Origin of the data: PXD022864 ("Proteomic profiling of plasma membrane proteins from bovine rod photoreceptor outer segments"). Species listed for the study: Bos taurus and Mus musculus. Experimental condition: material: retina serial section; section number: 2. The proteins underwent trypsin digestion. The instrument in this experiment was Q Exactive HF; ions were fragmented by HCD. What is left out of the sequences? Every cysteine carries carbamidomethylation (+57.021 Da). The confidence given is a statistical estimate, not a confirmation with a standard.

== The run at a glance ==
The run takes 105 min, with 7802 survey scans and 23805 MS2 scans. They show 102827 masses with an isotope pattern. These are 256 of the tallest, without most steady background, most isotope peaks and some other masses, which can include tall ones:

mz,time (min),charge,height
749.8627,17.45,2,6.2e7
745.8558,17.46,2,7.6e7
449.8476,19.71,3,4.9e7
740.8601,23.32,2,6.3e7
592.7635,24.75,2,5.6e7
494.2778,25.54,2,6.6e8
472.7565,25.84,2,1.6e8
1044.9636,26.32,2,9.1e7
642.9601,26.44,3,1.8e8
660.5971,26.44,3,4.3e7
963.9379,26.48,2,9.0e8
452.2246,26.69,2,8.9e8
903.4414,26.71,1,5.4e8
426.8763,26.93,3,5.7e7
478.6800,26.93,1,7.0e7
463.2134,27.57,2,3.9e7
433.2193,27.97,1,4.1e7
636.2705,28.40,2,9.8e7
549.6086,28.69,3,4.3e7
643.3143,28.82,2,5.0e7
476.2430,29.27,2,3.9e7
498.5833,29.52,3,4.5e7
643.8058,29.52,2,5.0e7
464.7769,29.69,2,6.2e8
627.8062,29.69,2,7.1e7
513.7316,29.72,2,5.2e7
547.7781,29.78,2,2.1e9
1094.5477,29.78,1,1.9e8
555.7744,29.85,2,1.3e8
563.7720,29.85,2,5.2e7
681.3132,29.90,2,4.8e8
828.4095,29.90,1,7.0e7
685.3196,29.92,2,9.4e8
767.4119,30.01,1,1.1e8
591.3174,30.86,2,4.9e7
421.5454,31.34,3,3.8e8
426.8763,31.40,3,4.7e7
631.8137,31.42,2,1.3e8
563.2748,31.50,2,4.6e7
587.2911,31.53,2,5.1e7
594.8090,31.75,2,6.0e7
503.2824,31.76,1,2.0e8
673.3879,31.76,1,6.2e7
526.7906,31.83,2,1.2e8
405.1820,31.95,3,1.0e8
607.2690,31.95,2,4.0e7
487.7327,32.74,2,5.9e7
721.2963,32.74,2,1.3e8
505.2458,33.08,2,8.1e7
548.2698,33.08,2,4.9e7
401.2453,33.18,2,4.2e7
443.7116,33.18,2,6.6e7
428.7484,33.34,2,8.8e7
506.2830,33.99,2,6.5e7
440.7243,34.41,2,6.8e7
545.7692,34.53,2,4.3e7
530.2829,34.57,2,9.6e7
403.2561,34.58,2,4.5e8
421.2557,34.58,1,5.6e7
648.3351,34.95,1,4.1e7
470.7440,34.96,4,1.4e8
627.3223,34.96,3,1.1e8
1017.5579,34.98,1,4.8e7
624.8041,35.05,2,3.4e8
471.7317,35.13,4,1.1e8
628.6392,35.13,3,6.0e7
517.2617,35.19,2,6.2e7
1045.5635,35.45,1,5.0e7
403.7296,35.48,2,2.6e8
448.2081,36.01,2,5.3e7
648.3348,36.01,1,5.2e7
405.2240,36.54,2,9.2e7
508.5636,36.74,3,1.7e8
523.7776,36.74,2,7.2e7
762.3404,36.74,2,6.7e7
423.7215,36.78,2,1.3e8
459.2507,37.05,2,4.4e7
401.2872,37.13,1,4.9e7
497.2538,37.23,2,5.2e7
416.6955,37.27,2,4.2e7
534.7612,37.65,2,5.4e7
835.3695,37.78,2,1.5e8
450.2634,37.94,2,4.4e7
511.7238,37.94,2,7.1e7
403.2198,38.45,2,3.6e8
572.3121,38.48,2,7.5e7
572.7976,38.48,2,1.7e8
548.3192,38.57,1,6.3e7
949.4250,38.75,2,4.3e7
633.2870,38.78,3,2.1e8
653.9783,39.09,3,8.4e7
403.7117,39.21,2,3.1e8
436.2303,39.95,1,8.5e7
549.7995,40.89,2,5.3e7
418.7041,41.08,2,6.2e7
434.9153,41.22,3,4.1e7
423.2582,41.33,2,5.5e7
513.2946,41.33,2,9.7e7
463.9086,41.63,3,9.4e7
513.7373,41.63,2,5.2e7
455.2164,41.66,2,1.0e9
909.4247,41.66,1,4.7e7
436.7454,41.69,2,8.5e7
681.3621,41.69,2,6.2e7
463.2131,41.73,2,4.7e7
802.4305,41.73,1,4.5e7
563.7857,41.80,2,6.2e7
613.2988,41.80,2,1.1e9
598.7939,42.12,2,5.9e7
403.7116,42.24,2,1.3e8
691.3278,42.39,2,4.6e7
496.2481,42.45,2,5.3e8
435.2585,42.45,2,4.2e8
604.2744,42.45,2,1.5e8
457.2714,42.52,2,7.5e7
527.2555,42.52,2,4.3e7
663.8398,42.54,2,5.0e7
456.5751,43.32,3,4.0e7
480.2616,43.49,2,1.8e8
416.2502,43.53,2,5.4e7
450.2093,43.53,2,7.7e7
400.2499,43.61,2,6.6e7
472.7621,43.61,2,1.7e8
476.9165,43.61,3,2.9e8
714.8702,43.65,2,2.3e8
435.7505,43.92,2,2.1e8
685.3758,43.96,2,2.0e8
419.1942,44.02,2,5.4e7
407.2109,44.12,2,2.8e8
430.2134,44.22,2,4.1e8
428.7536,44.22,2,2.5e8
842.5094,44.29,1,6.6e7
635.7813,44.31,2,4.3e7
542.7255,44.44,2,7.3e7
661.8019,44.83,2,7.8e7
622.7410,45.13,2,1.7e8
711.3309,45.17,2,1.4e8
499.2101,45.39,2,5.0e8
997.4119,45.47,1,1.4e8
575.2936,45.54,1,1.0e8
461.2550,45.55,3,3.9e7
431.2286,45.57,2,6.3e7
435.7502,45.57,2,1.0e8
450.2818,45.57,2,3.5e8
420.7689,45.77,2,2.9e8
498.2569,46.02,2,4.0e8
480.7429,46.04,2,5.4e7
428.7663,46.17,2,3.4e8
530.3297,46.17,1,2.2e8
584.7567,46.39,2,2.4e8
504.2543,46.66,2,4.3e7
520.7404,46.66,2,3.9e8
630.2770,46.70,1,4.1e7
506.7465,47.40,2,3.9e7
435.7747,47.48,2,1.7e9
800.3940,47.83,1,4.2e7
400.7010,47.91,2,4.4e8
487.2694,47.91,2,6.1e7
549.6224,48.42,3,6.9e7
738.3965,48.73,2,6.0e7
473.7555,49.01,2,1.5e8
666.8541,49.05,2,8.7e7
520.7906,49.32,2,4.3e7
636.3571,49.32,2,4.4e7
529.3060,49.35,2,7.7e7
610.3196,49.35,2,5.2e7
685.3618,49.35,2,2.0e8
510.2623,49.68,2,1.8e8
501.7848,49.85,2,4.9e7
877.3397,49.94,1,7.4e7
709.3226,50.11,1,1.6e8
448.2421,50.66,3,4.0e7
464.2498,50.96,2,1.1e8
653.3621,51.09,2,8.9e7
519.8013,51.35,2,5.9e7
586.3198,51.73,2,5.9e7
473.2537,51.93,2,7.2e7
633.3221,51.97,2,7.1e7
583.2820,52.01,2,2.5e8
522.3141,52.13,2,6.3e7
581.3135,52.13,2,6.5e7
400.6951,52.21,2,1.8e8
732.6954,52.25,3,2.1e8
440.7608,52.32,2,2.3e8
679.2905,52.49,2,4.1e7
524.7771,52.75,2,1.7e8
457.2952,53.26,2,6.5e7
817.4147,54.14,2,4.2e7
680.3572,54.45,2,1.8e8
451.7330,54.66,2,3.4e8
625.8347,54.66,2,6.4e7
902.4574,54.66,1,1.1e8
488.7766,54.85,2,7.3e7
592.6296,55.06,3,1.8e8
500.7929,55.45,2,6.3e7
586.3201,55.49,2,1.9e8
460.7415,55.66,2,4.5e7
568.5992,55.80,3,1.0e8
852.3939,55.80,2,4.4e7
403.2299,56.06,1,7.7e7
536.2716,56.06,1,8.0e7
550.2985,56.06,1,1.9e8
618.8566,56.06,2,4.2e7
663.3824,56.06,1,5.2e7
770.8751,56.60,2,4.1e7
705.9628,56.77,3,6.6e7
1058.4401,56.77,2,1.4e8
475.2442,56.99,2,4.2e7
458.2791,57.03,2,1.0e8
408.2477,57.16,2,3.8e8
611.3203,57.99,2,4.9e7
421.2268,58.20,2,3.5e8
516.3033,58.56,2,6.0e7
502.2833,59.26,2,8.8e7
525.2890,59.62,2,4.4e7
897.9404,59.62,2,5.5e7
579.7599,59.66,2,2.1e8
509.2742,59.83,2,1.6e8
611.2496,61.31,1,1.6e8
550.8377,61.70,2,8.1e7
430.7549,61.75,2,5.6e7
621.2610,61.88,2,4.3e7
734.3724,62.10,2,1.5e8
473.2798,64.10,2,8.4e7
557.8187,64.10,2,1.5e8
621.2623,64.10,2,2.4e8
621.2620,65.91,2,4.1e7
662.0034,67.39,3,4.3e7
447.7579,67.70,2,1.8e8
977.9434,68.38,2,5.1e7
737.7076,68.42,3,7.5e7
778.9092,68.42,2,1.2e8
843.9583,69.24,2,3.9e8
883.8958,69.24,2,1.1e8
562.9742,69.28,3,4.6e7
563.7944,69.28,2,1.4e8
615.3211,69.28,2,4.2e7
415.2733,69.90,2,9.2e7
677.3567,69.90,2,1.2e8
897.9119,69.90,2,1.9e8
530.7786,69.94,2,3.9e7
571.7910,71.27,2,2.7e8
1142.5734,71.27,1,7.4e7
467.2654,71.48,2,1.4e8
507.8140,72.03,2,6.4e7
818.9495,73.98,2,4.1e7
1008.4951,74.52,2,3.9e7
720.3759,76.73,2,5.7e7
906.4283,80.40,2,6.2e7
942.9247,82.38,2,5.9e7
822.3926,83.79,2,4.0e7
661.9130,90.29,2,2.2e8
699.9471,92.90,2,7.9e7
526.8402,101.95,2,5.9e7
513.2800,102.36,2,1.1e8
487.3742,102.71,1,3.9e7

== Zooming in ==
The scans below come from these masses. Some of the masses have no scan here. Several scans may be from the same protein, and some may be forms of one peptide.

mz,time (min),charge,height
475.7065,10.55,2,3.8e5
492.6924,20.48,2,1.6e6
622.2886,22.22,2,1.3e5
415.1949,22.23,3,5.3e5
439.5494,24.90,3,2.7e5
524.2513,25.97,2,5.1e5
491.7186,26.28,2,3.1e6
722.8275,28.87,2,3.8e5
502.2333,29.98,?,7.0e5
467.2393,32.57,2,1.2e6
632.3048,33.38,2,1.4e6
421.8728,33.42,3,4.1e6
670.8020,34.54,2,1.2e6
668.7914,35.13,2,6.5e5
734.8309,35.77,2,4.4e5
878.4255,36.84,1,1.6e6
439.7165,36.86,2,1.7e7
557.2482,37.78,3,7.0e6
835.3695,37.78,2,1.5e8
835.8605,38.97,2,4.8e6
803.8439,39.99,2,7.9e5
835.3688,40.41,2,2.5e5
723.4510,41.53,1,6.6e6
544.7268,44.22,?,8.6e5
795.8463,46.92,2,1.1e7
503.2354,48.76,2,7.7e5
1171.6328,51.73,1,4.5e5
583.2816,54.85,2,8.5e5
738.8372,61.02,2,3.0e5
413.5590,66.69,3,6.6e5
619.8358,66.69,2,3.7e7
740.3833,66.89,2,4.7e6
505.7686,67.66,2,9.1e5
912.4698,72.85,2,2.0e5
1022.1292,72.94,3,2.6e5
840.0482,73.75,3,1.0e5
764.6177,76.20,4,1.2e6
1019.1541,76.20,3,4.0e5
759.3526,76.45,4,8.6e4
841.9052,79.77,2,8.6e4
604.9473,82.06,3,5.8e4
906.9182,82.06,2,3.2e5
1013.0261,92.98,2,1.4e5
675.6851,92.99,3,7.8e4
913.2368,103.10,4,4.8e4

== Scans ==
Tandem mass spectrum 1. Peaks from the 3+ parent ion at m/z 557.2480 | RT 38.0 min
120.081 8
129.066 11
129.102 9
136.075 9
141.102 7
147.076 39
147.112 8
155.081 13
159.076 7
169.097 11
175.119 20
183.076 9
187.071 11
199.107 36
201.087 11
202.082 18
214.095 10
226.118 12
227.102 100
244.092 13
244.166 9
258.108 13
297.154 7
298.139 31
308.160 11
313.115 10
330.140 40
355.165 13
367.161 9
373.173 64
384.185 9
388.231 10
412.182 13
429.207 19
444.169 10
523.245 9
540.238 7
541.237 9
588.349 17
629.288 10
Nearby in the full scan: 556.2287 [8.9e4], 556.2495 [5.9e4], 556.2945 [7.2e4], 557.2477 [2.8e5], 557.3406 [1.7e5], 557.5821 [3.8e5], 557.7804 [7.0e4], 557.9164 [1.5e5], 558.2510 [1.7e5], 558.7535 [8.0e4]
Best hit: SNQVEAEGADAGPAPEAG (90%)
Identified fragments: 147.08 [y2]; 373.17 [y4]; 202.08 [b2]; 330.14 [b3]; 429.21 [b4]; 629.29 [b6]; 129.07 [y2-H2O]; 258.11 [y3-H2O]; 523.25 [y6-H2O]; 313.12 [b3-NH3]; 412.18 [b4-NH3]; 540.24 [b5-H2O]; 226.12 [AGP internal]; 244.09 [GAD internal]; 297.15 [AGPA internal]; 298.14 [APE internal]

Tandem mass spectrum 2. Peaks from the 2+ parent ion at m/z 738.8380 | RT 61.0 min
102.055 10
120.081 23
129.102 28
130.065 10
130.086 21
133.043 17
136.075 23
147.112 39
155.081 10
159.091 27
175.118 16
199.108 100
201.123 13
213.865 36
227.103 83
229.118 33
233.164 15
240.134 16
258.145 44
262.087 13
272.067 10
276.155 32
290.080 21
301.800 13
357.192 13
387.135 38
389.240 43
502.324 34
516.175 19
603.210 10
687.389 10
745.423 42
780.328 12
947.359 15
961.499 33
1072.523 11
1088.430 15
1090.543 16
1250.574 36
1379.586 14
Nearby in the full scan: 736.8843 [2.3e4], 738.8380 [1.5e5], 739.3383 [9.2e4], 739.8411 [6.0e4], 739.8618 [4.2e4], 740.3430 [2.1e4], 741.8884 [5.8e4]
Best hit: PECESEGWLLEK (99%)
Identified fragments: 147.11 [y1]; 276.16 [y2]; 389.24 [y3]; 502.32 [y4]; 745.42 [y6]; 961.50 [y8]; 1090.54 [y9]; 1250.57 [y10]; 227.10 [b2]; 387.14 [b3]; 516.18 [b4]; 603.21 [b5]; 1088.43 [b9]; 129.10 [y1-H2O]; 130.09 [y1-NH3]; 258.15 [y2-H2O]; 1072.52 [y9-H2O]; 199.11 [a2]; 262.09 [EC-CO internal]; 290.08 [EC internal]; 357.19 [GWL internal]; 102.06 [Imm-E]; 133.04 [Imm-C(cam)]; 159.09 [Imm-W]

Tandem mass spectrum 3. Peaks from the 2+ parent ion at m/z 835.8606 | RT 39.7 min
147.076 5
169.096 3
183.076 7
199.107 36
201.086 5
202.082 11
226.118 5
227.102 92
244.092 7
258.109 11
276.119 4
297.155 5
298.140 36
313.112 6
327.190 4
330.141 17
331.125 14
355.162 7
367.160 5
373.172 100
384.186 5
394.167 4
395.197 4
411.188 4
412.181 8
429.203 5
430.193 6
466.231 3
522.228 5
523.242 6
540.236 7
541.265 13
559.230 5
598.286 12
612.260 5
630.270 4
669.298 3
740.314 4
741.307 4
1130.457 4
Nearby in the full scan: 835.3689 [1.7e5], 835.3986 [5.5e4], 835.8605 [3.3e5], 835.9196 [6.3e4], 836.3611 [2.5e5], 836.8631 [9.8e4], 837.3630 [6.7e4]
Against scan 1, this peptide measures about 0.98 Da heavier. The peaks in common include that scan's b2, y2 and y4. Shifted by that mass: scan 1's b3 to 331.13, b4 to 430.19, b6 to 630.27.
Best hit: SNQ(deam)VEAEGADAGPAPEAG (65%); or SN(deam)QVEAEGADAGPAPEAG (35%)
Localization is not certain.
Identified fragments (top candidate): 147.08 [y2]; 276.12 [y3]; 373.17 [y4]; 541.27 [y6]; 598.29 [y7]; 202.08 [b2]; 331.13 [b3]; 430.19 [b4]; 559.23 [b5]; 630.27 [b6]; 1130.46 [b12]; 258.11 [y3-H2O]; 355.16 [y4-H2O]; 313.11 [b3-H2O]; 412.18 [b4-H2O]; 612.26 [b6-H2O]; 741.31 [b7-H2O]; 169.10 [PA internal]; 183.08 [EA-H2O internal]; 199.11 [PE-CO internal]; 201.09 [EA internal]; 226.12 [AGP internal]; 227.10 [PE internal]; 244.09 [NQ(deam) internal]; 297.16 [AGPA internal]; 298.14 [APE internal]; 466.23 [PAPEA internal]

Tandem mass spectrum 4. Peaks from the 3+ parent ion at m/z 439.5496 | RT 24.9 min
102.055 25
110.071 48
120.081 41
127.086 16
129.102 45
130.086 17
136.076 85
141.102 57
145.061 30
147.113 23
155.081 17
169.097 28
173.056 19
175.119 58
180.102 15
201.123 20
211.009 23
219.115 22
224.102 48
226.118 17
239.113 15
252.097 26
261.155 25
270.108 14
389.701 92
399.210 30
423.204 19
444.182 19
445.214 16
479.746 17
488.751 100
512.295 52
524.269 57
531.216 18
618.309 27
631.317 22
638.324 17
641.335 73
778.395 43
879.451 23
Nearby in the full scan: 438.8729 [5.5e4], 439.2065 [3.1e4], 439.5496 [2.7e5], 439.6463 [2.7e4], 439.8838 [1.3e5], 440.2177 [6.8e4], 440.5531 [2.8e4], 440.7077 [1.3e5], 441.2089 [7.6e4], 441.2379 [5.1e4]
Best hit: DGPAPTHELSHR (99%)
Identified fragments: 175.12 [y1]; 399.21 [y3]; 512.30 [y4]; 641.34 [y5]; 778.40 [y6]; 389.70 [y6^2]; 488.75 [y8^2]; 524.27 [y9^2]; 173.06 [b2]; 270.11 [b3]; 479.75 [y8-H2O^2]; 252.10 [b3-H2O]; 145.06 [a2]; 127.09 [GP-CO internal]; 141.10 [PA-CO internal]; 155.08 [GP internal]; 169.10 [PA internal]; 201.12 [LS internal]; 226.12 [GPA internal]; 239.11 [TH internal]; 102.06 [Imm-E]; 110.07 [Imm-H]

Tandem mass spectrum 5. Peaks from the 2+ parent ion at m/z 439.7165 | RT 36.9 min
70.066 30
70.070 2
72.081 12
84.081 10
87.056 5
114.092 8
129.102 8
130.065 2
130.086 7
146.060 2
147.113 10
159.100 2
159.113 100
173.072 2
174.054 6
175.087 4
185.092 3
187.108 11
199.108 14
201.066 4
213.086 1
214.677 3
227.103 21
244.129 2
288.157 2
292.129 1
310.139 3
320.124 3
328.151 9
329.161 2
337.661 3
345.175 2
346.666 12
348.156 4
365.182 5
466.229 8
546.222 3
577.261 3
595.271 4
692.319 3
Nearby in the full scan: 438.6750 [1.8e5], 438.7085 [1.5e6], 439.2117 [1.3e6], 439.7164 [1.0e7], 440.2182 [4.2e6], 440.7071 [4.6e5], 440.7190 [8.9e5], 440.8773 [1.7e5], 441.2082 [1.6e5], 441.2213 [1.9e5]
Best hit: SVPETW(diox)K (90%)
Identified fragments: 147.11 [y1]; 365.18 [y2]; 466.23 [y3]; 595.27 [y4]; 692.32 [y5]; 346.67 [y5^2]; 187.11 [b2]; 129.10 [y1-H2O]; 130.09 [y1-NH3]; 348.16 [y2-NH3]; 577.26 [y4-H2O]; 337.66 [y5-H2O^2]; 159.11 [a2]; 199.11 [PE-CO internal]; 227.10 [PE internal]; 292.13 [TW(diox)-CO internal]; 310.14 [PET-H2O internal]; 320.12 [TW(diox) internal]; 328.15 [PET internal]; 546.22 [PETW(diox) internal]; 70.07 [Imm-P]; 72.08 [Imm-V]; 84.08 [Imm-K-NH3]

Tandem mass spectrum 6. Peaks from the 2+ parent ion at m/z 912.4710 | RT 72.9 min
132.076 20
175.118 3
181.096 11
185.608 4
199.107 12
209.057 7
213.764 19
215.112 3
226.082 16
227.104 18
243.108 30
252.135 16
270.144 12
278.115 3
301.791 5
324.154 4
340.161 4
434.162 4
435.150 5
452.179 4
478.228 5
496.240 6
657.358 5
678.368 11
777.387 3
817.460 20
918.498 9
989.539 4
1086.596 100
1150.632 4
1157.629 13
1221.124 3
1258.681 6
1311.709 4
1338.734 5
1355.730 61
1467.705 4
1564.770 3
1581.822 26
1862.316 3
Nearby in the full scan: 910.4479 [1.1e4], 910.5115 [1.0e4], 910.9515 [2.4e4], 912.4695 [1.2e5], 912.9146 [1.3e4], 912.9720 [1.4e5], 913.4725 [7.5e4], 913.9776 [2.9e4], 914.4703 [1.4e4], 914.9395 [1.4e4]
Best hit: NQPEPTAPATPMTSLLR (99%)
Identified fragments: 175.12 [y1]; 817.46 [y7]; 918.50 [y8]; 989.54 [y9]; 1086.60 [y10]; 1157.63 [y11]; 1258.68 [y12]; 1355.73 [y13]; 678.37 [y13^2]; 1581.82 [y15]; 243.11 [b2]; 340.16 [b3]; 226.08 [b2-NH3]; 452.18 [b4-NH3]; 215.11 [a2]; 181.10 [PT-H2O internal]; 199.11 [PT internal]; 227.10 [PE internal]; 252.14 [PTA-H2O internal]; 270.14 [PTA internal]; 324.15 [PEP internal]; 496.24 [PEPTA internal]

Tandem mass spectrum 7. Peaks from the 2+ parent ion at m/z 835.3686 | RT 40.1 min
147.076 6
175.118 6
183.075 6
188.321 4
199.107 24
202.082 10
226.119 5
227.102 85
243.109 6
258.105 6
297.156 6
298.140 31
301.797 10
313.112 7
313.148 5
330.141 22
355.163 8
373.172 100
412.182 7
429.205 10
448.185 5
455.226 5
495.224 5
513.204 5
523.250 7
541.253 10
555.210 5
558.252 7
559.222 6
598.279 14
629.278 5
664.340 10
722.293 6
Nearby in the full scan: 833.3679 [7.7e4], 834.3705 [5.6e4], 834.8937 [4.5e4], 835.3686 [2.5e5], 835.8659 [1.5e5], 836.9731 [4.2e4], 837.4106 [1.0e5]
Same neutral mass as scan 1, in a different charge state, but 2 min later. Shared peaks include scan 1's b2, b3, b4, b6, y2 and y4.
Best hit: SNQVEAEGADAGPAPEAG (99%)
Identified fragments: 147.08 [y2]; 373.17 [y4]; 541.25 [y6]; 598.28 [y7]; 202.08 [b2]; 330.14 [b3]; 429.21 [b4]; 558.25 [b5]; 629.28 [b6]; 258.11 [y3-H2O]; 355.16 [y4-H2O]; 523.25 [y6-H2O]; 313.11 [b3-NH3]; 412.18 [b4-NH3]; 199.11 [PE-CO internal]; 226.12 [AGP internal]; 227.10 [PE internal]; 243.11 [NQ internal]; 297.16 [AGPA internal]; 298.14 [APE internal]

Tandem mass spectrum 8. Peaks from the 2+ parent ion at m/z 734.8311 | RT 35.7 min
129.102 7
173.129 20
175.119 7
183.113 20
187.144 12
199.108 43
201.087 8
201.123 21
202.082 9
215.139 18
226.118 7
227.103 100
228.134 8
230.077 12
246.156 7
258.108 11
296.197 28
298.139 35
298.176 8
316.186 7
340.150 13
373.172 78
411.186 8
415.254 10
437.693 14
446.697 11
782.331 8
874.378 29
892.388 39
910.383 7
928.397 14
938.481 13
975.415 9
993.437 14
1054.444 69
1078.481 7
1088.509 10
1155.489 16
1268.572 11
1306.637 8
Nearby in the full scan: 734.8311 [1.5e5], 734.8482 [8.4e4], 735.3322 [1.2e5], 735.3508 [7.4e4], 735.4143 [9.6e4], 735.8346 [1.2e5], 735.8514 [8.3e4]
Best hit: QVEAEGADAGPAPEAG (60%)
Identified fragments: 373.17 [y4]; 228.13 [b2]; 928.40 [b10]; 258.11 [y3-H2O]; 340.15 [b3-NH3]; 411.19 [b4-NH3]; 782.33 [b8-H2O]; 910.38 [b10-H2O]; 1078.48 [b12-H2O]

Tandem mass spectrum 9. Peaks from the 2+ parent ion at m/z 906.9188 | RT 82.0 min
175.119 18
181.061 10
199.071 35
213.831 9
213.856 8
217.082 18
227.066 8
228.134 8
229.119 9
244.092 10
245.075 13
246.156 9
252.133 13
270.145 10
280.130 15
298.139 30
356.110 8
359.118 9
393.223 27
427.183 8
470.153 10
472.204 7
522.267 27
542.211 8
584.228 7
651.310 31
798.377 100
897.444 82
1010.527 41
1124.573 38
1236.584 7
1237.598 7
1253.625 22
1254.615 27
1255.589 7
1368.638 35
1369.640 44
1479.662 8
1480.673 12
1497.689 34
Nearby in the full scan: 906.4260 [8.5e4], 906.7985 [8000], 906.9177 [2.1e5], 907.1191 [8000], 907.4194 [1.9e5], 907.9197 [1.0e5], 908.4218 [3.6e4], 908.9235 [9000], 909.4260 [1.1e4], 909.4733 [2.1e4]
Best hit: ESVQ(deam)DENLVFEEFAR (98%)
Identified fragments: 175.12 [y1]; 246.16 [y2]; 393.22 [y3]; 522.27 [y4]; 651.31 [y5]; 798.38 [y6]; 897.44 [y7]; 1010.53 [y8]; 1124.57 [y9]; 1253.63 [y10]; 1368.64 [y11]; 1497.69 [y12]; 217.08 [b2]; 1236.58 [y10-NH3]; 1479.66 [y12-H2O]; 199.07 [b2-H2O]; 298.14 [b3-H2O]; 427.18 [b4-H2O]; 542.21 [b5-H2O]; 228.13 [NL internal]; 229.12 [VQ(deam) internal]; 244.09 [EN internal]; 245.08 [Q(deam)D internal]; 359.12 [DEN internal]; 472.20 [DENL internal]; 1237.60 [y10-NH3 M+1]; 1369.64 [y11 M+1]; 1480.67 [y12-H2O M+1]

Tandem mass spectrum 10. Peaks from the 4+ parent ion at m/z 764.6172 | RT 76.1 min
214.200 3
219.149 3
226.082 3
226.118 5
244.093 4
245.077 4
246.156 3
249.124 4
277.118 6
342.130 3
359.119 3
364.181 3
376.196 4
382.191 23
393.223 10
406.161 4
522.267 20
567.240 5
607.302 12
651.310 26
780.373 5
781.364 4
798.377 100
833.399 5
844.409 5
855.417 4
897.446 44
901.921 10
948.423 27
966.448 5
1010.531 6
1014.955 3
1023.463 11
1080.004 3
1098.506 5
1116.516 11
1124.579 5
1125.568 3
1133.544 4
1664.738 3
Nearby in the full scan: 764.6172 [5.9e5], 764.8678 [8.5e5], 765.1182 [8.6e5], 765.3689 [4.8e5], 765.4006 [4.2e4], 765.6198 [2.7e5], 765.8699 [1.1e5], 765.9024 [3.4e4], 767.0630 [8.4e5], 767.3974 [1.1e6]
Against scan 9, this peptide measures about 1242.62 Da heavier. Shared peaks include that scan's y2, y3, y4, y5, y6, y7, y8 and y9.
Best hit: LMHPQPEDPAKESVQDENLVFEEFAR (99%)
Identified fragments: 246.16 [y2]; 393.22 [y3]; 522.27 [y4]; 651.31 [y5]; 798.38 [y6]; 897.45 [y7]; 1010.53 [y8]; 1124.58 [y9]; 382.19 [b3]; 607.30 [b5]; 833.40 [b7]; 948.42 [b8]; 1116.52 [b10]; 780.37 [b14^2]; 844.41 [b15^2]; 901.92 [b16^2]; 966.45 [b17^2]; 1023.46 [b18^2]; 1080.00 [b19^2]; 376.20 [y3-NH3]; 364.18 [b3-H2O]; 1098.51 [b10-H2O]; 1014.96 [b18-NH3^2]; 226.12 [PQ internal]; 244.09 [QD internal]; 245.08 [ED internal]; 249.12 [FE-CO internal]; 277.12 [FE internal]; 342.13 [PED internal]; 359.12 [DEN internal]; 406.16 [FEE internal]; 567.24 [PQPED internal]

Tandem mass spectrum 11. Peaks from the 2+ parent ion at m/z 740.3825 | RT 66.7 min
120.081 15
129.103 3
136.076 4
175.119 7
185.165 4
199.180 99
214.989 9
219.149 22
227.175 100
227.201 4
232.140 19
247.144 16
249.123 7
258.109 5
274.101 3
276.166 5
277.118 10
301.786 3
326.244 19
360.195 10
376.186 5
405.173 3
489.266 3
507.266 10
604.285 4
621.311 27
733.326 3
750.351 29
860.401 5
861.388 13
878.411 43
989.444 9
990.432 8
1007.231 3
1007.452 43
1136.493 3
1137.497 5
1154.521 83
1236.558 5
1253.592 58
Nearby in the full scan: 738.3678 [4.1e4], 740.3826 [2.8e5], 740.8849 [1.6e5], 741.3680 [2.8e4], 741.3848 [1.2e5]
Best hit: LIVFEQENFQGR (99%)
Identified fragments: 175.12 [y1]; 232.14 [y2]; 360.20 [y3]; 507.27 [y4]; 621.31 [y5]; 750.35 [y6]; 878.41 [y7]; 1007.45 [y8]; 1154.52 [y9]; 1253.59 [y10]; 227.18 [b2]; 326.24 [b3]; 604.29 [y5-NH3]; 733.33 [y6-NH3]; 860.40 [y7-H2O]; 861.39 [y7-NH3]; 989.44 [y8-H2O]; 990.43 [y8-NH3]; 1137.50 [y9-NH3]; 1236.56 [y10-NH3]; 199.18 [a2]; 219.15 [VF-CO internal]; 247.14 [VF internal]; 249.12 [FE-CO internal]; 258.11 [EQ internal]; 277.12 [FE internal]; 376.19 [VFE internal]; 120.08 [Imm-F]

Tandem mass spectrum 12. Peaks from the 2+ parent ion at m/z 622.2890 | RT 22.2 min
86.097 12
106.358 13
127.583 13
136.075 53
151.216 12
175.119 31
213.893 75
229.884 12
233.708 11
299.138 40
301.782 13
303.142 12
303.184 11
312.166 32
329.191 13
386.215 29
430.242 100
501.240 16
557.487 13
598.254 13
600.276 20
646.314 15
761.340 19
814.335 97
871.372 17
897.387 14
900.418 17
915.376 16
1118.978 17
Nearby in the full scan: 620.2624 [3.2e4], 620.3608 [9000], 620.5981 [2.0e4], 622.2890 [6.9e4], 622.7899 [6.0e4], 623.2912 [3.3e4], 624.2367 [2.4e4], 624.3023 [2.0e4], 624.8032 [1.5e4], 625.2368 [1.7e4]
Best hit: YYRDTDTPGR (99%)
Identified fragments: 175.12 [y1]; 329.19 [y3]; 430.24 [y4]; 646.31 [y6]; 761.34 [y7]; 598.25 [b4]; 814.34 [b6]; 915.38 [b7]; 312.17 [y3-NH3]; 900.42 [y8-NH3]; 897.39 [b7-H2O]; 299.14 [a2]; 136.08 [Imm-Y]

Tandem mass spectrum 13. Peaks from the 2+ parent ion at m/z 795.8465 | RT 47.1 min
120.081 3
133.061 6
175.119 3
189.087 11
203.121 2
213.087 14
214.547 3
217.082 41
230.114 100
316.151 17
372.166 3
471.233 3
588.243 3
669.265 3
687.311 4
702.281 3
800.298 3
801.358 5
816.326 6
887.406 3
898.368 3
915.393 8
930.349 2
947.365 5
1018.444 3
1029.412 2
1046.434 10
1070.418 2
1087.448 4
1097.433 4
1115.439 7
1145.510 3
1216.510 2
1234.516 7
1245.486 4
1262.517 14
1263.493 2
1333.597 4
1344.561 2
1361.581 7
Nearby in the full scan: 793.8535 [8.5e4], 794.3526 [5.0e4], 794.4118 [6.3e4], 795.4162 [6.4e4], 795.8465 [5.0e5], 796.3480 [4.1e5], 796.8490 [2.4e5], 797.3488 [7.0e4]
Best hit: SEVMNNSESHFVPN (90%)
Identified fragments: 133.06 [y1]; 230.11 [y2]; 217.08 [b2]; 316.15 [b3]; 1115.44 [b10]; 1262.52 [b11]; 1361.58 [b12]; 213.09 [y2-NH3]; 1097.43 [b10-H2O]; 1245.49 [b11-NH3]; 1344.56 [b12-NH3]; 189.09 [a2]; 1087.45 [a10]; 1234.52 [a11]; 372.17 [SHF internal]; 471.23 [SHFV internal]; 120.08 [Imm-F]

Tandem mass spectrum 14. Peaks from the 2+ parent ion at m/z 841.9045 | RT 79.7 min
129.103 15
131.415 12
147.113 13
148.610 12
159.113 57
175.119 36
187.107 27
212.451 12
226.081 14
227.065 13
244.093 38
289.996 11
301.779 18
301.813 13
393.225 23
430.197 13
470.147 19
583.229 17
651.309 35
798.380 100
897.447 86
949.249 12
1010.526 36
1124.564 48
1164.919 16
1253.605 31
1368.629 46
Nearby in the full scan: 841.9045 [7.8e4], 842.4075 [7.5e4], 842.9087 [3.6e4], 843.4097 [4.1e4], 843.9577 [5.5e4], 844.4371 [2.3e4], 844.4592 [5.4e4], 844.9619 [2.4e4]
Against scan 10, this peptide measures about 1372.65 Da lighter. Shared peaks include that scan's y3, y5, y6, y7, y8 and y9.
Best hit: SVQDENLVFEEFAR (99%)
Identified fragments: 175.12 [y1]; 393.23 [y3]; 651.31 [y5]; 798.38 [y6]; 897.45 [y7]; 1010.53 [y8]; 1124.56 [y9]; 1253.61 [y10]; 1368.63 [y11]; 187.11 [b2]; 430.20 [b4]; 159.11 [a2]; 244.09 [QD internal]

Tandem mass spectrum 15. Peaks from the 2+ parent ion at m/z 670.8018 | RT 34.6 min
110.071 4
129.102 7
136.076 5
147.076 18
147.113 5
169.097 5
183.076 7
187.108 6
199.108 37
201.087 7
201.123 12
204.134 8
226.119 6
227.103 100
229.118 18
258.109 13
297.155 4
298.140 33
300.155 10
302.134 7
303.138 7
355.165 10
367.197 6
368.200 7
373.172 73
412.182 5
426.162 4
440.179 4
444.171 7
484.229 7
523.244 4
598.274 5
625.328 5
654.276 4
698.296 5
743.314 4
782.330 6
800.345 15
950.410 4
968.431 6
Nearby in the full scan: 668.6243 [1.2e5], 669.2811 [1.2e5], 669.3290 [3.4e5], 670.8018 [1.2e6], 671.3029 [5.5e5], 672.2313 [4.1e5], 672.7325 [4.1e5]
Against scan 1, this peptide measures about 329.13 Da lighter. The peaks in common include that scan's y2 and y4. Moved by the same mass: that scan's b6 to 300.16 (b3 here).
Best hit: VEAEGADAGPAPEAG (90%)
Identified fragments: 147.08 [y2]; 373.17 [y4]; 598.27 [y7]; 229.12 [b2]; 300.16 [b3]; 743.31 [b8]; 800.35 [b9]; 968.43 [b11]; 258.11 [y3-H2O]; 355.17 [y4-H2O]; 523.24 [y6-H2O]; 654.28 [b7-H2O]; 782.33 [b9-H2O]; 950.41 [b11-H2O]; 201.12 [a2]; 169.10 [PA internal]; 183.08 [EA-H2O internal]; 199.11 [PE-CO internal]; 201.09 [EA internal]; 226.12 [AGP internal]; 227.10 [PE internal]; 297.16 [AGPA internal]; 298.14 [APE internal]

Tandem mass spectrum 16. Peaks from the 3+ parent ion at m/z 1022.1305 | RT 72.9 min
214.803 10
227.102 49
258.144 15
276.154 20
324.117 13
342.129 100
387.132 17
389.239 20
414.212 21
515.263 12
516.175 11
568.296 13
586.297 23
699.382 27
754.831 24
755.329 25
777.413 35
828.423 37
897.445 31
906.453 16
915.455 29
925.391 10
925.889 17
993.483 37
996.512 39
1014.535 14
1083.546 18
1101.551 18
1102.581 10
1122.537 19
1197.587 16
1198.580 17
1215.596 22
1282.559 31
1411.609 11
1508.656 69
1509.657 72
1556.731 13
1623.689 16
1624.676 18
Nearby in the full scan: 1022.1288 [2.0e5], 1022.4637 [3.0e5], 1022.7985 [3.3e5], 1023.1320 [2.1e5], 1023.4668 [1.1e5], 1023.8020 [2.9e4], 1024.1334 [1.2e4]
Best hit: YLHTALESVSNPEDPECESEGW(diox)LLEK (85%)
Identified fragments: 276.15 [y2]; 389.24 [y3]; 777.41 [y6]; 906.45 [y7]; 993.48 [y8]; 1122.54 [y9]; 1282.56 [y10]; 1411.61 [y11]; 1508.66 [y12]; 754.83 [y12^2]; 1623.69 [y13]; 925.39 [y15^2]; 414.21 [b3]; 515.26 [b4]; 586.30 [b5]; 699.38 [b6]; 828.42 [b7]; 915.46 [b8]; 1101.55 [b10]; 1215.60 [b11]; 1556.73 [b14]; 258.14 [y2-H2O]; 897.45 [b8-H2O]; 996.51 [b9-H2O]; 1083.55 [b10-H2O]; 1197.59 [b11-H2O]; 1198.58 [b11-NH3]; 227.10 [PE internal]; 324.12 [PED-H2O internal]; 342.13 [PED internal]; 387.13 [PEC internal]; 516.18 [PECE internal]; 755.33 [y12^2 M+1]; 925.89 [y15^2 M+1]; 1509.66 [y12 M+1]

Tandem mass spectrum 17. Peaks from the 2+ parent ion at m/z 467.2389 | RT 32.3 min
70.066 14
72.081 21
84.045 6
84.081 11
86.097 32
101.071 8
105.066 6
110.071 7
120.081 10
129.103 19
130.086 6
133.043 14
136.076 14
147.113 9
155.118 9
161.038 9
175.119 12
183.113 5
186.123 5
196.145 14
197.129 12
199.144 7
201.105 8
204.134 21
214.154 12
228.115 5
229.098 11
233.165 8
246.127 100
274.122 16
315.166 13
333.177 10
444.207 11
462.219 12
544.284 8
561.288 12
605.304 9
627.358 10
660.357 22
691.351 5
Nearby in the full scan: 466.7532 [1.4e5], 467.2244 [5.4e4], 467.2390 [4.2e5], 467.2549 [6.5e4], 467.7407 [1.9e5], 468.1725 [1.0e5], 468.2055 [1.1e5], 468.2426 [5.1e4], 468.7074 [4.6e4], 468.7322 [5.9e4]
Best hit: CIVVEEGK (99%)
Identified fragments: 147.11 [y1]; 204.13 [y2]; 333.18 [y3]; 462.22 [y4]; 561.29 [y5]; 660.36 [y6]; 274.12 [b2]; 129.10 [y1-H2O]; 130.09 [y1-NH3]; 186.12 [y2-H2O]; 315.17 [y3-H2O]; 444.21 [y4-H2O]; 133.04 [a1]; 246.13 [a2]; 199.14 [VV internal]; 72.08 [Imm-V]; 84.05 [Imm-E-H2O]; 84.08 [Imm-K-NH3]; 86.10 [Imm-L/I]

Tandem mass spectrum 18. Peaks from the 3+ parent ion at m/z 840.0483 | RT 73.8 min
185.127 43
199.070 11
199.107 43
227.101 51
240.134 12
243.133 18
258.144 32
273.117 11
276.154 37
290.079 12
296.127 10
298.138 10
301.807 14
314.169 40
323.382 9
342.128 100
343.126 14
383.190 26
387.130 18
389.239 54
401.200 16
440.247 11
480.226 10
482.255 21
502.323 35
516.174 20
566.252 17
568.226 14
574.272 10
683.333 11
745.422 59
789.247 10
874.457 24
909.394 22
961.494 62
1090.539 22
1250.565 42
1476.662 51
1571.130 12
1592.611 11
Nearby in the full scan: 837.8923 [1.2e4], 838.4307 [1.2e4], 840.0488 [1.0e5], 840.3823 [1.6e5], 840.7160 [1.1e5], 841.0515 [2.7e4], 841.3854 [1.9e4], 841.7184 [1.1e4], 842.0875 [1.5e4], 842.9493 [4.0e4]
Against scan 2, this peptide measures about 1041.46 Da heavier. The peaks in common include scan 2's y2, y3, y4, y6, y8, y9 and y10.
Best hit: ALESVSNPEDPECESEGWLLEK (99%)
Identified fragments: 276.15 [y2]; 389.24 [y3]; 502.32 [y4]; 745.42 [y6]; 874.46 [y7]; 961.49 [y8]; 1090.54 [y9]; 1250.57 [y10]; 1476.66 [y12]; 909.39 [y15^2]; 185.13 [b2]; 314.17 [b3]; 401.20 [b4]; 258.14 [y2-H2O]; 383.19 [b4-H2O]; 482.26 [b5-H2O]; 683.33 [b7-H2O]; 199.11 [PE-CO internal]; 227.10 [PE internal]; 243.13 [LE internal]; 290.08 [EC internal]; 342.13 [PED internal]; 387.13 [PEC internal]; 516.17 [PECE internal]; 568.23 [PEDPE internal]

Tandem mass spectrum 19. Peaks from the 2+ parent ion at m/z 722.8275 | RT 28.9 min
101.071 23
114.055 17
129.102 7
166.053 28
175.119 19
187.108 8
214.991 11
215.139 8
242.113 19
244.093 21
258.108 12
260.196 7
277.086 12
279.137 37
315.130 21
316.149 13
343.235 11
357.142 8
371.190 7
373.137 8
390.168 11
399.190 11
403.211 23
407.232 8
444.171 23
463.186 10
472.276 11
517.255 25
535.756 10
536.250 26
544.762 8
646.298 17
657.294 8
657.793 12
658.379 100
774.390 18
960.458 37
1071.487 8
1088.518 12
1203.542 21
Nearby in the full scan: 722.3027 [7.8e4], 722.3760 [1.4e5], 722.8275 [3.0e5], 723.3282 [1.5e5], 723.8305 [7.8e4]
Best hit: (ac)-AQDQGEKENPMR (99%)
Identified fragments: 175.12 [y1]; 403.21 [y3]; 517.26 [y4]; 646.30 [y5]; 774.39 [y6]; 960.46 [y8]; 1088.52 [y9]; 544.76 [y9^2]; 1203.54 [y10]; 114.06 [b1]; 242.11 [b2]; 357.14 [b3]; 1071.49 [y9-NH3]; 535.76 [y9-H2O^2]; 536.25 [y9-NH3^2]; 657.29 [y11-H2O^2]; 657.79 [y11-NH3^2]; 244.09 [QD internal]; 315.13 [QGE internal]; 101.07 [Imm-Q]

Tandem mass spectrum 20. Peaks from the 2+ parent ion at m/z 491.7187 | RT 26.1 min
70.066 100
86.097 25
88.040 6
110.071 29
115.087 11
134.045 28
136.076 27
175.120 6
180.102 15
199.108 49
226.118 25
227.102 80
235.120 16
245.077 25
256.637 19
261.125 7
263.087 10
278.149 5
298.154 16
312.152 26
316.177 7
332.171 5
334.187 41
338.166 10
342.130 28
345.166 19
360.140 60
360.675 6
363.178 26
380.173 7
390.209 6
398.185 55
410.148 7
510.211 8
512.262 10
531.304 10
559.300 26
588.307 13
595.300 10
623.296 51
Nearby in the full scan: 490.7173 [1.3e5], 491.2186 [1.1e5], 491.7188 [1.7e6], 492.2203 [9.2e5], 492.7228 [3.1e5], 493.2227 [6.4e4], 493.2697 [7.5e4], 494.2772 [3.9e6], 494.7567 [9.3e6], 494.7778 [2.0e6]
Best hit: LM(ox)HPQPED (98%)
Identified fragments: 134.05 [y1]; 263.09 [y2]; 360.14 [y3]; 261.13 [b2]; 398.19 [b3]; 623.30 [b5]; 312.15 [b5^2]; 360.68 [b6^2]; 245.08 [y2-H2O]; 342.13 [y3-H2O]; 334.19 [b3-CH4SO]; 380.17 [b3-H2O]; 559.30 [b5-CH4SO]; 595.30 [a5]; 199.11 [PE-CO internal]; 226.12 [PQ internal]; 227.10 [PE internal]; 235.12 [HP internal]; 363.18 [HPQ internal]; 510.21 [M(ox)HPQ internal]; 70.07 [Imm-P]; 86.10 [Imm-L/I]; 88.04 [Imm-D]; 110.07 [Imm-H]

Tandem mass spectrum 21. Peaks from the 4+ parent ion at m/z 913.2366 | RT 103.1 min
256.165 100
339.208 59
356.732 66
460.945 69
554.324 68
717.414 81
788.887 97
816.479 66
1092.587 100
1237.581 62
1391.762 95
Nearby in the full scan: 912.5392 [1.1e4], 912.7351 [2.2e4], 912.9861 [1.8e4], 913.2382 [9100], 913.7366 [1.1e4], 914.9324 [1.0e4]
Best hit: AALLNYYSSLM(ox)NSMGVVTLLVWLFEVSITAGLR at M+2 (30%); or AALLNYYSSLMNSM(ox)GVVTLLVWLFEVSITAGLR at M+2 (30%)
Localization is not certain.
Identified fragments (top candidate): 717.41 [y7]; 816.48 [y8]; 1092.59 [y10]; 1391.76 [y12]; 256.17 [b3]

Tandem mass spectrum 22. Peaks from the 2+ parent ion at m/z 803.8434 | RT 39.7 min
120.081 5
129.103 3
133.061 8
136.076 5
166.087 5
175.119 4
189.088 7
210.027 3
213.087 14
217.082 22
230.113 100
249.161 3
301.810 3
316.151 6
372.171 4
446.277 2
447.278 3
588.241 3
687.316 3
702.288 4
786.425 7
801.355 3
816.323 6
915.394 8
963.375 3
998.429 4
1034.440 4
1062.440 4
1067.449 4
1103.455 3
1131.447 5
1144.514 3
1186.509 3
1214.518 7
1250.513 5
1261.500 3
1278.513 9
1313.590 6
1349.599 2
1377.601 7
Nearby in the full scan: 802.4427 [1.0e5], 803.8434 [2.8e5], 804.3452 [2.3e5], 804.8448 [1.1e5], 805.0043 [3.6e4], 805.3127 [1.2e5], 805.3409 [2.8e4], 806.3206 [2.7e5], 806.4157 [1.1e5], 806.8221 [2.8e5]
Compared with scan 13, the neutral mass is about 15.99 Da heavier. Shared peaks include that scan's b2, b3, y1 and y2. Shifted by that mass: that scan's b10 to 1131.45, b11 to 1278.51, b12 to 1377.60.
Best hit: SEVM(ox)NNSESHFVPN (98%)
Identified fragments: 133.06 [y1]; 230.11 [y2]; 1144.51 [y10]; 217.08 [b2]; 316.15 [b3]; 1131.45 [b10]; 1278.51 [b11]; 1377.60 [b12]; 213.09 [y2-NH3]; 1067.45 [b10-CH4SO]; 1214.52 [b11-CH4SO]; 1261.50 [b11-NH3]; 1313.59 [b12-CH4SO]; 189.09 [a2]; 1250.51 [a11]; 372.17 [SHF internal]; 120.08 [Imm-F]

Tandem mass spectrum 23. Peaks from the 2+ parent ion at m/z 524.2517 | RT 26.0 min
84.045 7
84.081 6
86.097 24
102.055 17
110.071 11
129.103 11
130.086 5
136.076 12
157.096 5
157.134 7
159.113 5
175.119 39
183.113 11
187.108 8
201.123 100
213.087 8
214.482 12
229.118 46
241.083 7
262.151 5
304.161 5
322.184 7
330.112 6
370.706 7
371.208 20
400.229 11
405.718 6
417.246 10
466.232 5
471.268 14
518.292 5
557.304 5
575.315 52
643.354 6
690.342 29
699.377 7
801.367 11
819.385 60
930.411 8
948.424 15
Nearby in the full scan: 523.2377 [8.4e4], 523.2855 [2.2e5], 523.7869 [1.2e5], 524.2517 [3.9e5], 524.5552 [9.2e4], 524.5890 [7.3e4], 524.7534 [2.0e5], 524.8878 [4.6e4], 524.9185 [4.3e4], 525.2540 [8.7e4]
Best hit: VEEDGTLER (99%)
Identified fragments: 175.12 [y1]; 304.16 [y2]; 417.25 [y3]; 518.29 [y4]; 575.32 [y5]; 690.34 [y6]; 819.39 [y7]; 948.42 [y8]; 229.12 [b2]; 557.30 [y5-H2O]; 801.37 [y7-H2O]; 930.41 [y8-H2O]; 201.12 [a2]; 84.05 [Imm-E-H2O]; 86.10 [Imm-L/I]; 102.06 [Imm-E]

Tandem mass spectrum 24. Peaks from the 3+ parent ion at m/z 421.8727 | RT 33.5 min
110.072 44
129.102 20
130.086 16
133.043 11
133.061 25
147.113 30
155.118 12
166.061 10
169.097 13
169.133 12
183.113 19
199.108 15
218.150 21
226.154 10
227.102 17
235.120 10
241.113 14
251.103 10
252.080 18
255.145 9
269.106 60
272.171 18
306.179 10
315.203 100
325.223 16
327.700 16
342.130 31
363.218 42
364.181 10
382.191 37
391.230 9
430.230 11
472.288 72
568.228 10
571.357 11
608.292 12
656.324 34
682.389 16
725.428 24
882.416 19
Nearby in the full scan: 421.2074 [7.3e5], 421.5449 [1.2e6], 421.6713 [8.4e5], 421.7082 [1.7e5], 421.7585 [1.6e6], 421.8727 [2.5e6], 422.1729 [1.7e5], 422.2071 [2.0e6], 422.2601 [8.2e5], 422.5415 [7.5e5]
Best hit: LMHPQ(deam)PEDPAK (95%)
Identified fragments: 147.11 [y1]; 218.15 [y2]; 315.20 [y3]; 430.23 [y4]; 656.32 [y6]; 882.42 [y8]; 382.19 [b3]; 608.29 [b5]; 129.10 [y1-H2O]; 130.09 [y1-NH3]; 364.18 [b3-H2O]; 342.13 [PED internal]; 568.23 [PQ(deam)PED internal]; 110.07 [Imm-H]

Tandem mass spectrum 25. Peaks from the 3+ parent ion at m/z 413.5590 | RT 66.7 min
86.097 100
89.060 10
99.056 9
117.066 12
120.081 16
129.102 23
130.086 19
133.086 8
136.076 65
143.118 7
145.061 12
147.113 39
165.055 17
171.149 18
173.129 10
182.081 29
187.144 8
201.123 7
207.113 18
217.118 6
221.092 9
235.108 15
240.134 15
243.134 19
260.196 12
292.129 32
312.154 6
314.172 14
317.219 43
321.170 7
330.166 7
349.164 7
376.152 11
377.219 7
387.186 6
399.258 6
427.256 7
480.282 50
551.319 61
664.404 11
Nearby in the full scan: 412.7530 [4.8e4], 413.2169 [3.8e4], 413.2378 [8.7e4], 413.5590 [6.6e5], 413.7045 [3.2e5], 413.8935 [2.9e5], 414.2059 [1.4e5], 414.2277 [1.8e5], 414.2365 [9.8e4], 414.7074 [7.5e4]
Best hit: GSLESTLAYGLK (99%)
Identified fragments: 147.11 [y1]; 260.20 [y2]; 317.22 [y3]; 480.28 [y4]; 551.32 [y5]; 664.40 [y6]; 145.06 [b2]; 387.19 [b4]; 129.10 [y1-H2O]; 130.09 [y1-NH3]; 240.13 [b3-H2O]; 117.07 [a2]; 173.13 [SL-CO internal]; 201.12 [SL internal]; 207.11 [AY-CO internal]; 221.09 [YG internal]; 235.11 [AY internal]; 243.13 [LE internal]; 292.13 [AYG internal]; 312.15 [SLE-H2O internal]; 330.17 [SLE internal]; 86.10 [Imm-L/I]; 136.08 [Imm-Y]

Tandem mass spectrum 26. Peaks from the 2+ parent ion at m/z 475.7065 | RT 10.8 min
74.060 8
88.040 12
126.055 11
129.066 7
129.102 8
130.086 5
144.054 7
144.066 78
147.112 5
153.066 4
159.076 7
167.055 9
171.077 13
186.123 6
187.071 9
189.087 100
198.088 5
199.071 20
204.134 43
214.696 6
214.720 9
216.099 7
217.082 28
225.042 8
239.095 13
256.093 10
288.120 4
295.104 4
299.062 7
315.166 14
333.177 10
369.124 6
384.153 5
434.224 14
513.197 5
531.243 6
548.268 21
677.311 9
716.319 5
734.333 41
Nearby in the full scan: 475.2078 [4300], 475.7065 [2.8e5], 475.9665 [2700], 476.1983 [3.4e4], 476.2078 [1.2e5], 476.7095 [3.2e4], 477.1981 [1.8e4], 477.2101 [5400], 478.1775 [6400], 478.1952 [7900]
Best hit: DTGENTEGK (99%)
Identified fragments: 147.11 [y1]; 204.13 [y2]; 333.18 [y3]; 434.22 [y4]; 548.27 [y5]; 677.31 [y6]; 734.33 [y7]; 217.08 [b2]; 129.10 [y1-H2O]; 130.09 [y1-NH3]; 186.12 [y2-H2O]; 315.17 [y3-H2O]; 531.24 [y5-NH3]; 716.32 [y7-H2O]; 199.07 [b2-H2O]; 256.09 [b3-H2O]; 88.04 [a1]; 189.09 [a2]; 159.08 [TG internal]; 187.07 [GE internal]; 198.09 [NT-H2O internal]; 216.10 [NT internal]; 288.12 [TGE internal]; 74.06 [Imm-T]

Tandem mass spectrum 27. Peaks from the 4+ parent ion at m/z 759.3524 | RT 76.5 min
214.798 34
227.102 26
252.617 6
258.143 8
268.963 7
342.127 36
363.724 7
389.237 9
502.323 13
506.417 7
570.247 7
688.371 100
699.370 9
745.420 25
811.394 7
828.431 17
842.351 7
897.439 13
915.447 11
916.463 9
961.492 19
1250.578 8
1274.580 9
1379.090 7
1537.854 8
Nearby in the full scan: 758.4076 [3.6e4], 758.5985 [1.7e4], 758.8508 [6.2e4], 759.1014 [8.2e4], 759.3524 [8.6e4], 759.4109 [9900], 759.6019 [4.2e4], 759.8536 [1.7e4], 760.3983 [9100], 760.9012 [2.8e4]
Best hit: YLHTALESVSNPEDPECESEGWLLEK at M+2 (90%)
Identified fragments: 389.24 [y3]; 502.32 [y4]; 745.42 [y6]; 961.49 [y8]; 1250.58 [y10]; 699.37 [b6]; 828.43 [b7]; 915.45 [b8]; 1379.09 [b24^2]; 258.14 [y2-H2O]; 897.44 [b8-H2O]; 342.13 [PED internal]

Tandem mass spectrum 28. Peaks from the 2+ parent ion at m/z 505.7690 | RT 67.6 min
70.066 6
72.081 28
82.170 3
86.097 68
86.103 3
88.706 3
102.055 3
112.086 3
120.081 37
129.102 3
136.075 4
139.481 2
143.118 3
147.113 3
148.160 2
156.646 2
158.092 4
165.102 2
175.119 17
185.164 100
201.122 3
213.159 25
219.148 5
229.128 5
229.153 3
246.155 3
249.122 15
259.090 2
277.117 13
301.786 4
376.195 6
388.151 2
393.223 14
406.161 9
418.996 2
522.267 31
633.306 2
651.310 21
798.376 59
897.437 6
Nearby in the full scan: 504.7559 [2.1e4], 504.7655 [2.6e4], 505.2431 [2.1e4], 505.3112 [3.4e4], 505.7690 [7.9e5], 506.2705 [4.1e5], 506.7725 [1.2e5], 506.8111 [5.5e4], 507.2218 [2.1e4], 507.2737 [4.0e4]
Compared with scan 14, this peptide measures about 672.27 Da lighter. Shared peaks include scan 14's y1, y3, y5, y6 and y7.
Best hit: LVFEEFAR (99%)
Identified fragments: 175.12 [y1]; 246.16 [y2]; 393.22 [y3]; 522.27 [y4]; 651.31 [y5]; 798.38 [y6]; 897.44 [y7]; 213.16 [b2]; 158.09 [y1-NH3]; 229.13 [y2-NH3]; 376.20 [y3-NH3]; 633.31 [y5-H2O]; 185.16 [a2]; 249.12 [FE-CO internal]; 259.09 [EE internal]; 277.12 [FE internal]; 388.15 [FEE-H2O internal]; 406.16 [FEE internal]; 72.08 [Imm-V]; 86.10 [Imm-L/I]; 102.06 [Imm-E]; 112.09 [Imm-R-NH3]; 120.08 [Imm-F]

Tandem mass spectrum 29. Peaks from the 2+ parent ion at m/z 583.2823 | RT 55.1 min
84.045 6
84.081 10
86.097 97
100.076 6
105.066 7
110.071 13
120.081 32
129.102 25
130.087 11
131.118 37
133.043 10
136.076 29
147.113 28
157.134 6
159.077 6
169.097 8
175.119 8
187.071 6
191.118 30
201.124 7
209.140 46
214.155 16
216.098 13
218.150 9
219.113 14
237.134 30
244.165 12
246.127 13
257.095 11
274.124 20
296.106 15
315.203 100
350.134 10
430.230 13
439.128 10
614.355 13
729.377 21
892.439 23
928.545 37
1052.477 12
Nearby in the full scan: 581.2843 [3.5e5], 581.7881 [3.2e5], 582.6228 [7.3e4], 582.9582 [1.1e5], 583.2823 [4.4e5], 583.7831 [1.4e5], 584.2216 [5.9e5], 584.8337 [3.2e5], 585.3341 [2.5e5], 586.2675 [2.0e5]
Best hit: ICYDALDPAK (99%)
Identified fragments: 147.11 [y1]; 218.15 [y2]; 315.20 [y3]; 430.23 [y4]; 614.36 [y6]; 729.38 [y7]; 892.44 [y8]; 1052.48 [y9]; 274.12 [b2]; 129.10 [y1-H2O]; 130.09 [y1-NH3]; 201.12 [y2-NH3]; 246.13 [a2]; 159.08 [DA-CO internal]; 169.10 [PA internal]; 187.07 [DA internal]; 350.13 [YDA internal]; 439.13 [CYD internal]; 84.08 [Imm-K-NH3]; 86.10 [Imm-L/I]; 133.04 [Imm-C(cam)]; 136.08 [Imm-Y]

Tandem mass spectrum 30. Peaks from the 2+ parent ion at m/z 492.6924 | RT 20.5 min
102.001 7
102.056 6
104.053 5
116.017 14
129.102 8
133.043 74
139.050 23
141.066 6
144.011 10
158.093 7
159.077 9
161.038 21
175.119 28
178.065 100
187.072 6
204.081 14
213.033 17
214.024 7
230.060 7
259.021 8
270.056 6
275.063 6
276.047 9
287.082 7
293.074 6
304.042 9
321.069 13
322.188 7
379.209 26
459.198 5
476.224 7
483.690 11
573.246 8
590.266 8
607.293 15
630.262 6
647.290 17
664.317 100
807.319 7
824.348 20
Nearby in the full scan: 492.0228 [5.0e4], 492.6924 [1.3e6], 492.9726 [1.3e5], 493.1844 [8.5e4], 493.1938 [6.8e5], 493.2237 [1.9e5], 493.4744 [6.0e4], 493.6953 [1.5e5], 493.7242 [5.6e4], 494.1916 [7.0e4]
Best hit: CCGNNGFR (99%)
Identified fragments: 175.12 [y1]; 322.19 [y2]; 379.21 [y3]; 607.29 [y5]; 664.32 [y6]; 824.35 [y7]; 321.07 [b2]; 158.09 [y1-NH3]; 476.22 [y4-NH3]; 590.27 [y5-NH3]; 647.29 [y6-NH3]; 807.32 [y7-NH3]; 133.04 [a1]; 293.07 [a2]; 483.69 [precursor-H2O^2]

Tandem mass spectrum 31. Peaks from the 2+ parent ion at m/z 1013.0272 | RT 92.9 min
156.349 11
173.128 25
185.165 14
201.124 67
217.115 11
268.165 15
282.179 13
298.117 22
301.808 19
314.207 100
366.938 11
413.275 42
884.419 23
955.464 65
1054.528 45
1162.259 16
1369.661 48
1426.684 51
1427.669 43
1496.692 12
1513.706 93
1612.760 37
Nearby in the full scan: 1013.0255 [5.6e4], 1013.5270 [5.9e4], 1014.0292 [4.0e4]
Best hit: SLIVVSGPW(diox)VAFEQSAFR (90%)
Identified fragments: 884.42 [y7]; 955.46 [y8]; 1054.53 [y9]; 1369.66 [y11]; 1426.68 [y12]; 1513.71 [y13]; 1612.76 [y14]; 201.12 [b2]; 314.21 [b3]; 413.28 [b4]; 1496.69 [y13-NH3]; 173.13 [a2]

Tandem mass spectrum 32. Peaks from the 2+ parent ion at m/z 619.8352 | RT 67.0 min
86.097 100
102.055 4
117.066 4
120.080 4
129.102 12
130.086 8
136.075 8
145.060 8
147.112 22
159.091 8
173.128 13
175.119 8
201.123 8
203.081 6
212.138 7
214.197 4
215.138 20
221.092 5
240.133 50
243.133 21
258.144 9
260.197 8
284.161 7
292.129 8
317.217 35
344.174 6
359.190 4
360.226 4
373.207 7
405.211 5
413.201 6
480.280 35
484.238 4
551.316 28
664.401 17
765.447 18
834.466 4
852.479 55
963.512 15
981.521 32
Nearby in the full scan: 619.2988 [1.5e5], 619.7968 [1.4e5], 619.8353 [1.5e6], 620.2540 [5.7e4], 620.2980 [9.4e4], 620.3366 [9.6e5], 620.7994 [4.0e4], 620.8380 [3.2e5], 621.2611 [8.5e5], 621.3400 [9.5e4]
The same neutral mass as scan 25, at another charge and at about the same time. The peaks in common include that scan's b2, y1, y2, y3, y4, y5 and y6.
Best hit: GSLESTLAYGLK (99%)
Identified fragments: 147.11 [y1]; 260.20 [y2]; 317.22 [y3]; 480.28 [y4]; 551.32 [y5]; 664.40 [y6]; 765.45 [y7]; 852.48 [y8]; 981.52 [y9]; 145.06 [b2]; 258.14 [b3]; 129.10 [y1-H2O]; 130.09 [y1-NH3]; 834.47 [y8-H2O]; 963.51 [y9-H2O]; 240.13 [b3-H2O]; 117.07 [a2]; 173.13 [SL-CO internal]; 201.12 [SL internal]; 215.14 [TL internal]; 221.09 [YG internal]; 243.13 [LE internal]; 292.13 [AYG internal]; 373.21 [STLA internal]; 405.21 [LAYG internal]; 86.10 [Imm-L/I]; 102.06 [Imm-E]; 136.08 [Imm-Y]

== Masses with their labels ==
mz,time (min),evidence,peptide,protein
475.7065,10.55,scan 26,DTGENTEGK,Sag
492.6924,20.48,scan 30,CCGNNGFR,Prph2
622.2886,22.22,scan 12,YYRDTDTPGR,Prph2
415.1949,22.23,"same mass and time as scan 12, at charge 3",YYRDTDTPGR,Prph2
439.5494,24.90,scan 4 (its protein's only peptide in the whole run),DGPAPTHELSHR,Ccdc9 (rests on one peptide)
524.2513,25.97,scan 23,VEEDGTLER,Slc6a13
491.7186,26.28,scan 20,LM(ox)HPQPED,Sag
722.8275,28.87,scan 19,(ac)-AQDQGEKENPMR,Rpl11
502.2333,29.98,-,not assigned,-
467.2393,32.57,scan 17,CIVVEEGK,Dstn
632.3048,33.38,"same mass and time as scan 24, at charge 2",LMHPQ(deam)PEDPAK,Sag
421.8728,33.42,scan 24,LMHPQ(deam)PEDPAK,Sag
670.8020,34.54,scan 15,VEAEGADAGPAPEAG,Prph2
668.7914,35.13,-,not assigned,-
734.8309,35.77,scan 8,QVEAEGADAGPAPEAG (uncertain),"Prph2, if the peptide is right"
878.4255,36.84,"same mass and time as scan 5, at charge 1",SVPETW(diox)K,Prph2
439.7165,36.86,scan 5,SVPETW(diox)K,Prph2
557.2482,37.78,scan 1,SNQVEAEGADAGPAPEAG,Prph2
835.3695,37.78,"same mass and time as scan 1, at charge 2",SNQVEAEGADAGPAPEAG,Prph2
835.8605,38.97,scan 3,SNQ(deam)VEAEGADAGPAPEAG (site uncertain),Prph2
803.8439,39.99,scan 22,SEVM(ox)NNSESHFVPN,Prph2
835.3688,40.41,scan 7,SNQVEAEGADAGPAPEAG,Prph2
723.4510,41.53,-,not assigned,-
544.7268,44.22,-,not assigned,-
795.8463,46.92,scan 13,SEVMNNSESHFVPN,Prph2
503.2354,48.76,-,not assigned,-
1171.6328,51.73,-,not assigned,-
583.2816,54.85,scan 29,ICYDALDPAK,Prph2
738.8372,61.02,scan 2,PECESEGWLLEK,Prph2
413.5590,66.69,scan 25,GSLESTLAYGLK,Prph2
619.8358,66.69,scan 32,GSLESTLAYGLK,Prph2
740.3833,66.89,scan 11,LIVFEQENFQGR,Crybb1
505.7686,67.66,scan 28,LVFEEFAR,Sag
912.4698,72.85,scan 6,NQPEPTAPATPMTSLLR,Slc6a13
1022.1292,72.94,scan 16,YLHTALESVSNPEDPECESEGW(diox)LLEK,Prph2
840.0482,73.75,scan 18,ALESVSNPEDPECESEGWLLEK,Prph2
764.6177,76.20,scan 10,LMHPQPEDPAKESVQDENLVFEEFAR,Sag
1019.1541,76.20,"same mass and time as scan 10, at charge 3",LMHPQPEDPAKESVQDENLVFEEFAR,Sag
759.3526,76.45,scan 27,YLHTALESVSNPEDPECESEGWLLEK at M+2,Prph2
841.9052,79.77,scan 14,SVQDENLVFEEFAR,Sag
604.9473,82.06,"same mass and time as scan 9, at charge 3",ESVQ(deam)DENLVFEEFAR,Sag
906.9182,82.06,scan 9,ESVQ(deam)DENLVFEEFAR,Sag
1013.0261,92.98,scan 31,SLIVVSGPW(diox)VAFEQSAFR,Crybb1
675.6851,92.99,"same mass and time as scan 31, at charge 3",SLIVVSGPW(diox)VAFEQSAFR,Crybb1
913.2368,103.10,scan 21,AALLNYYSSLM(ox)NSMGVVTLLVWLFEVSITAGLR at M+2 (only a guess),"Prph2, if the peptide is right"

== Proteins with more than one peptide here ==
- Scans 1, 2, 3, 5, 7, 12, 13, 15, 16, 18, 22, 25, 27, 29, 30 and 32: 11 peptides of Peripherin-2 (Prph2, P15499). These scans cover residues 49-62, 81-90, 124-135, 140-149, 165-172, 285-317 and 329-346 of its 346 residues. Scans 8 and 21 may belong here too.
- Scans 6 and 23: 2 peptides of Sodium- and chloride-dependent GABA transporter 2 (Slc6a13, P31649). These scans cover residues 24-32 and 578-594 of its 602 residues.
- Scans 9, 10, 14, 20, 24, 26 and 28: 7 peptides of S-arrestin (Sag, P20443). These scans cover residues 356-381 and 386-394 of its 403 residues.
- Scans 11 and 31: 2 peptides of Beta-crystallin B1 (Crybb1, Q9WVJ5). These scans cover residues 59-70 and 91-108 of its 250 residues.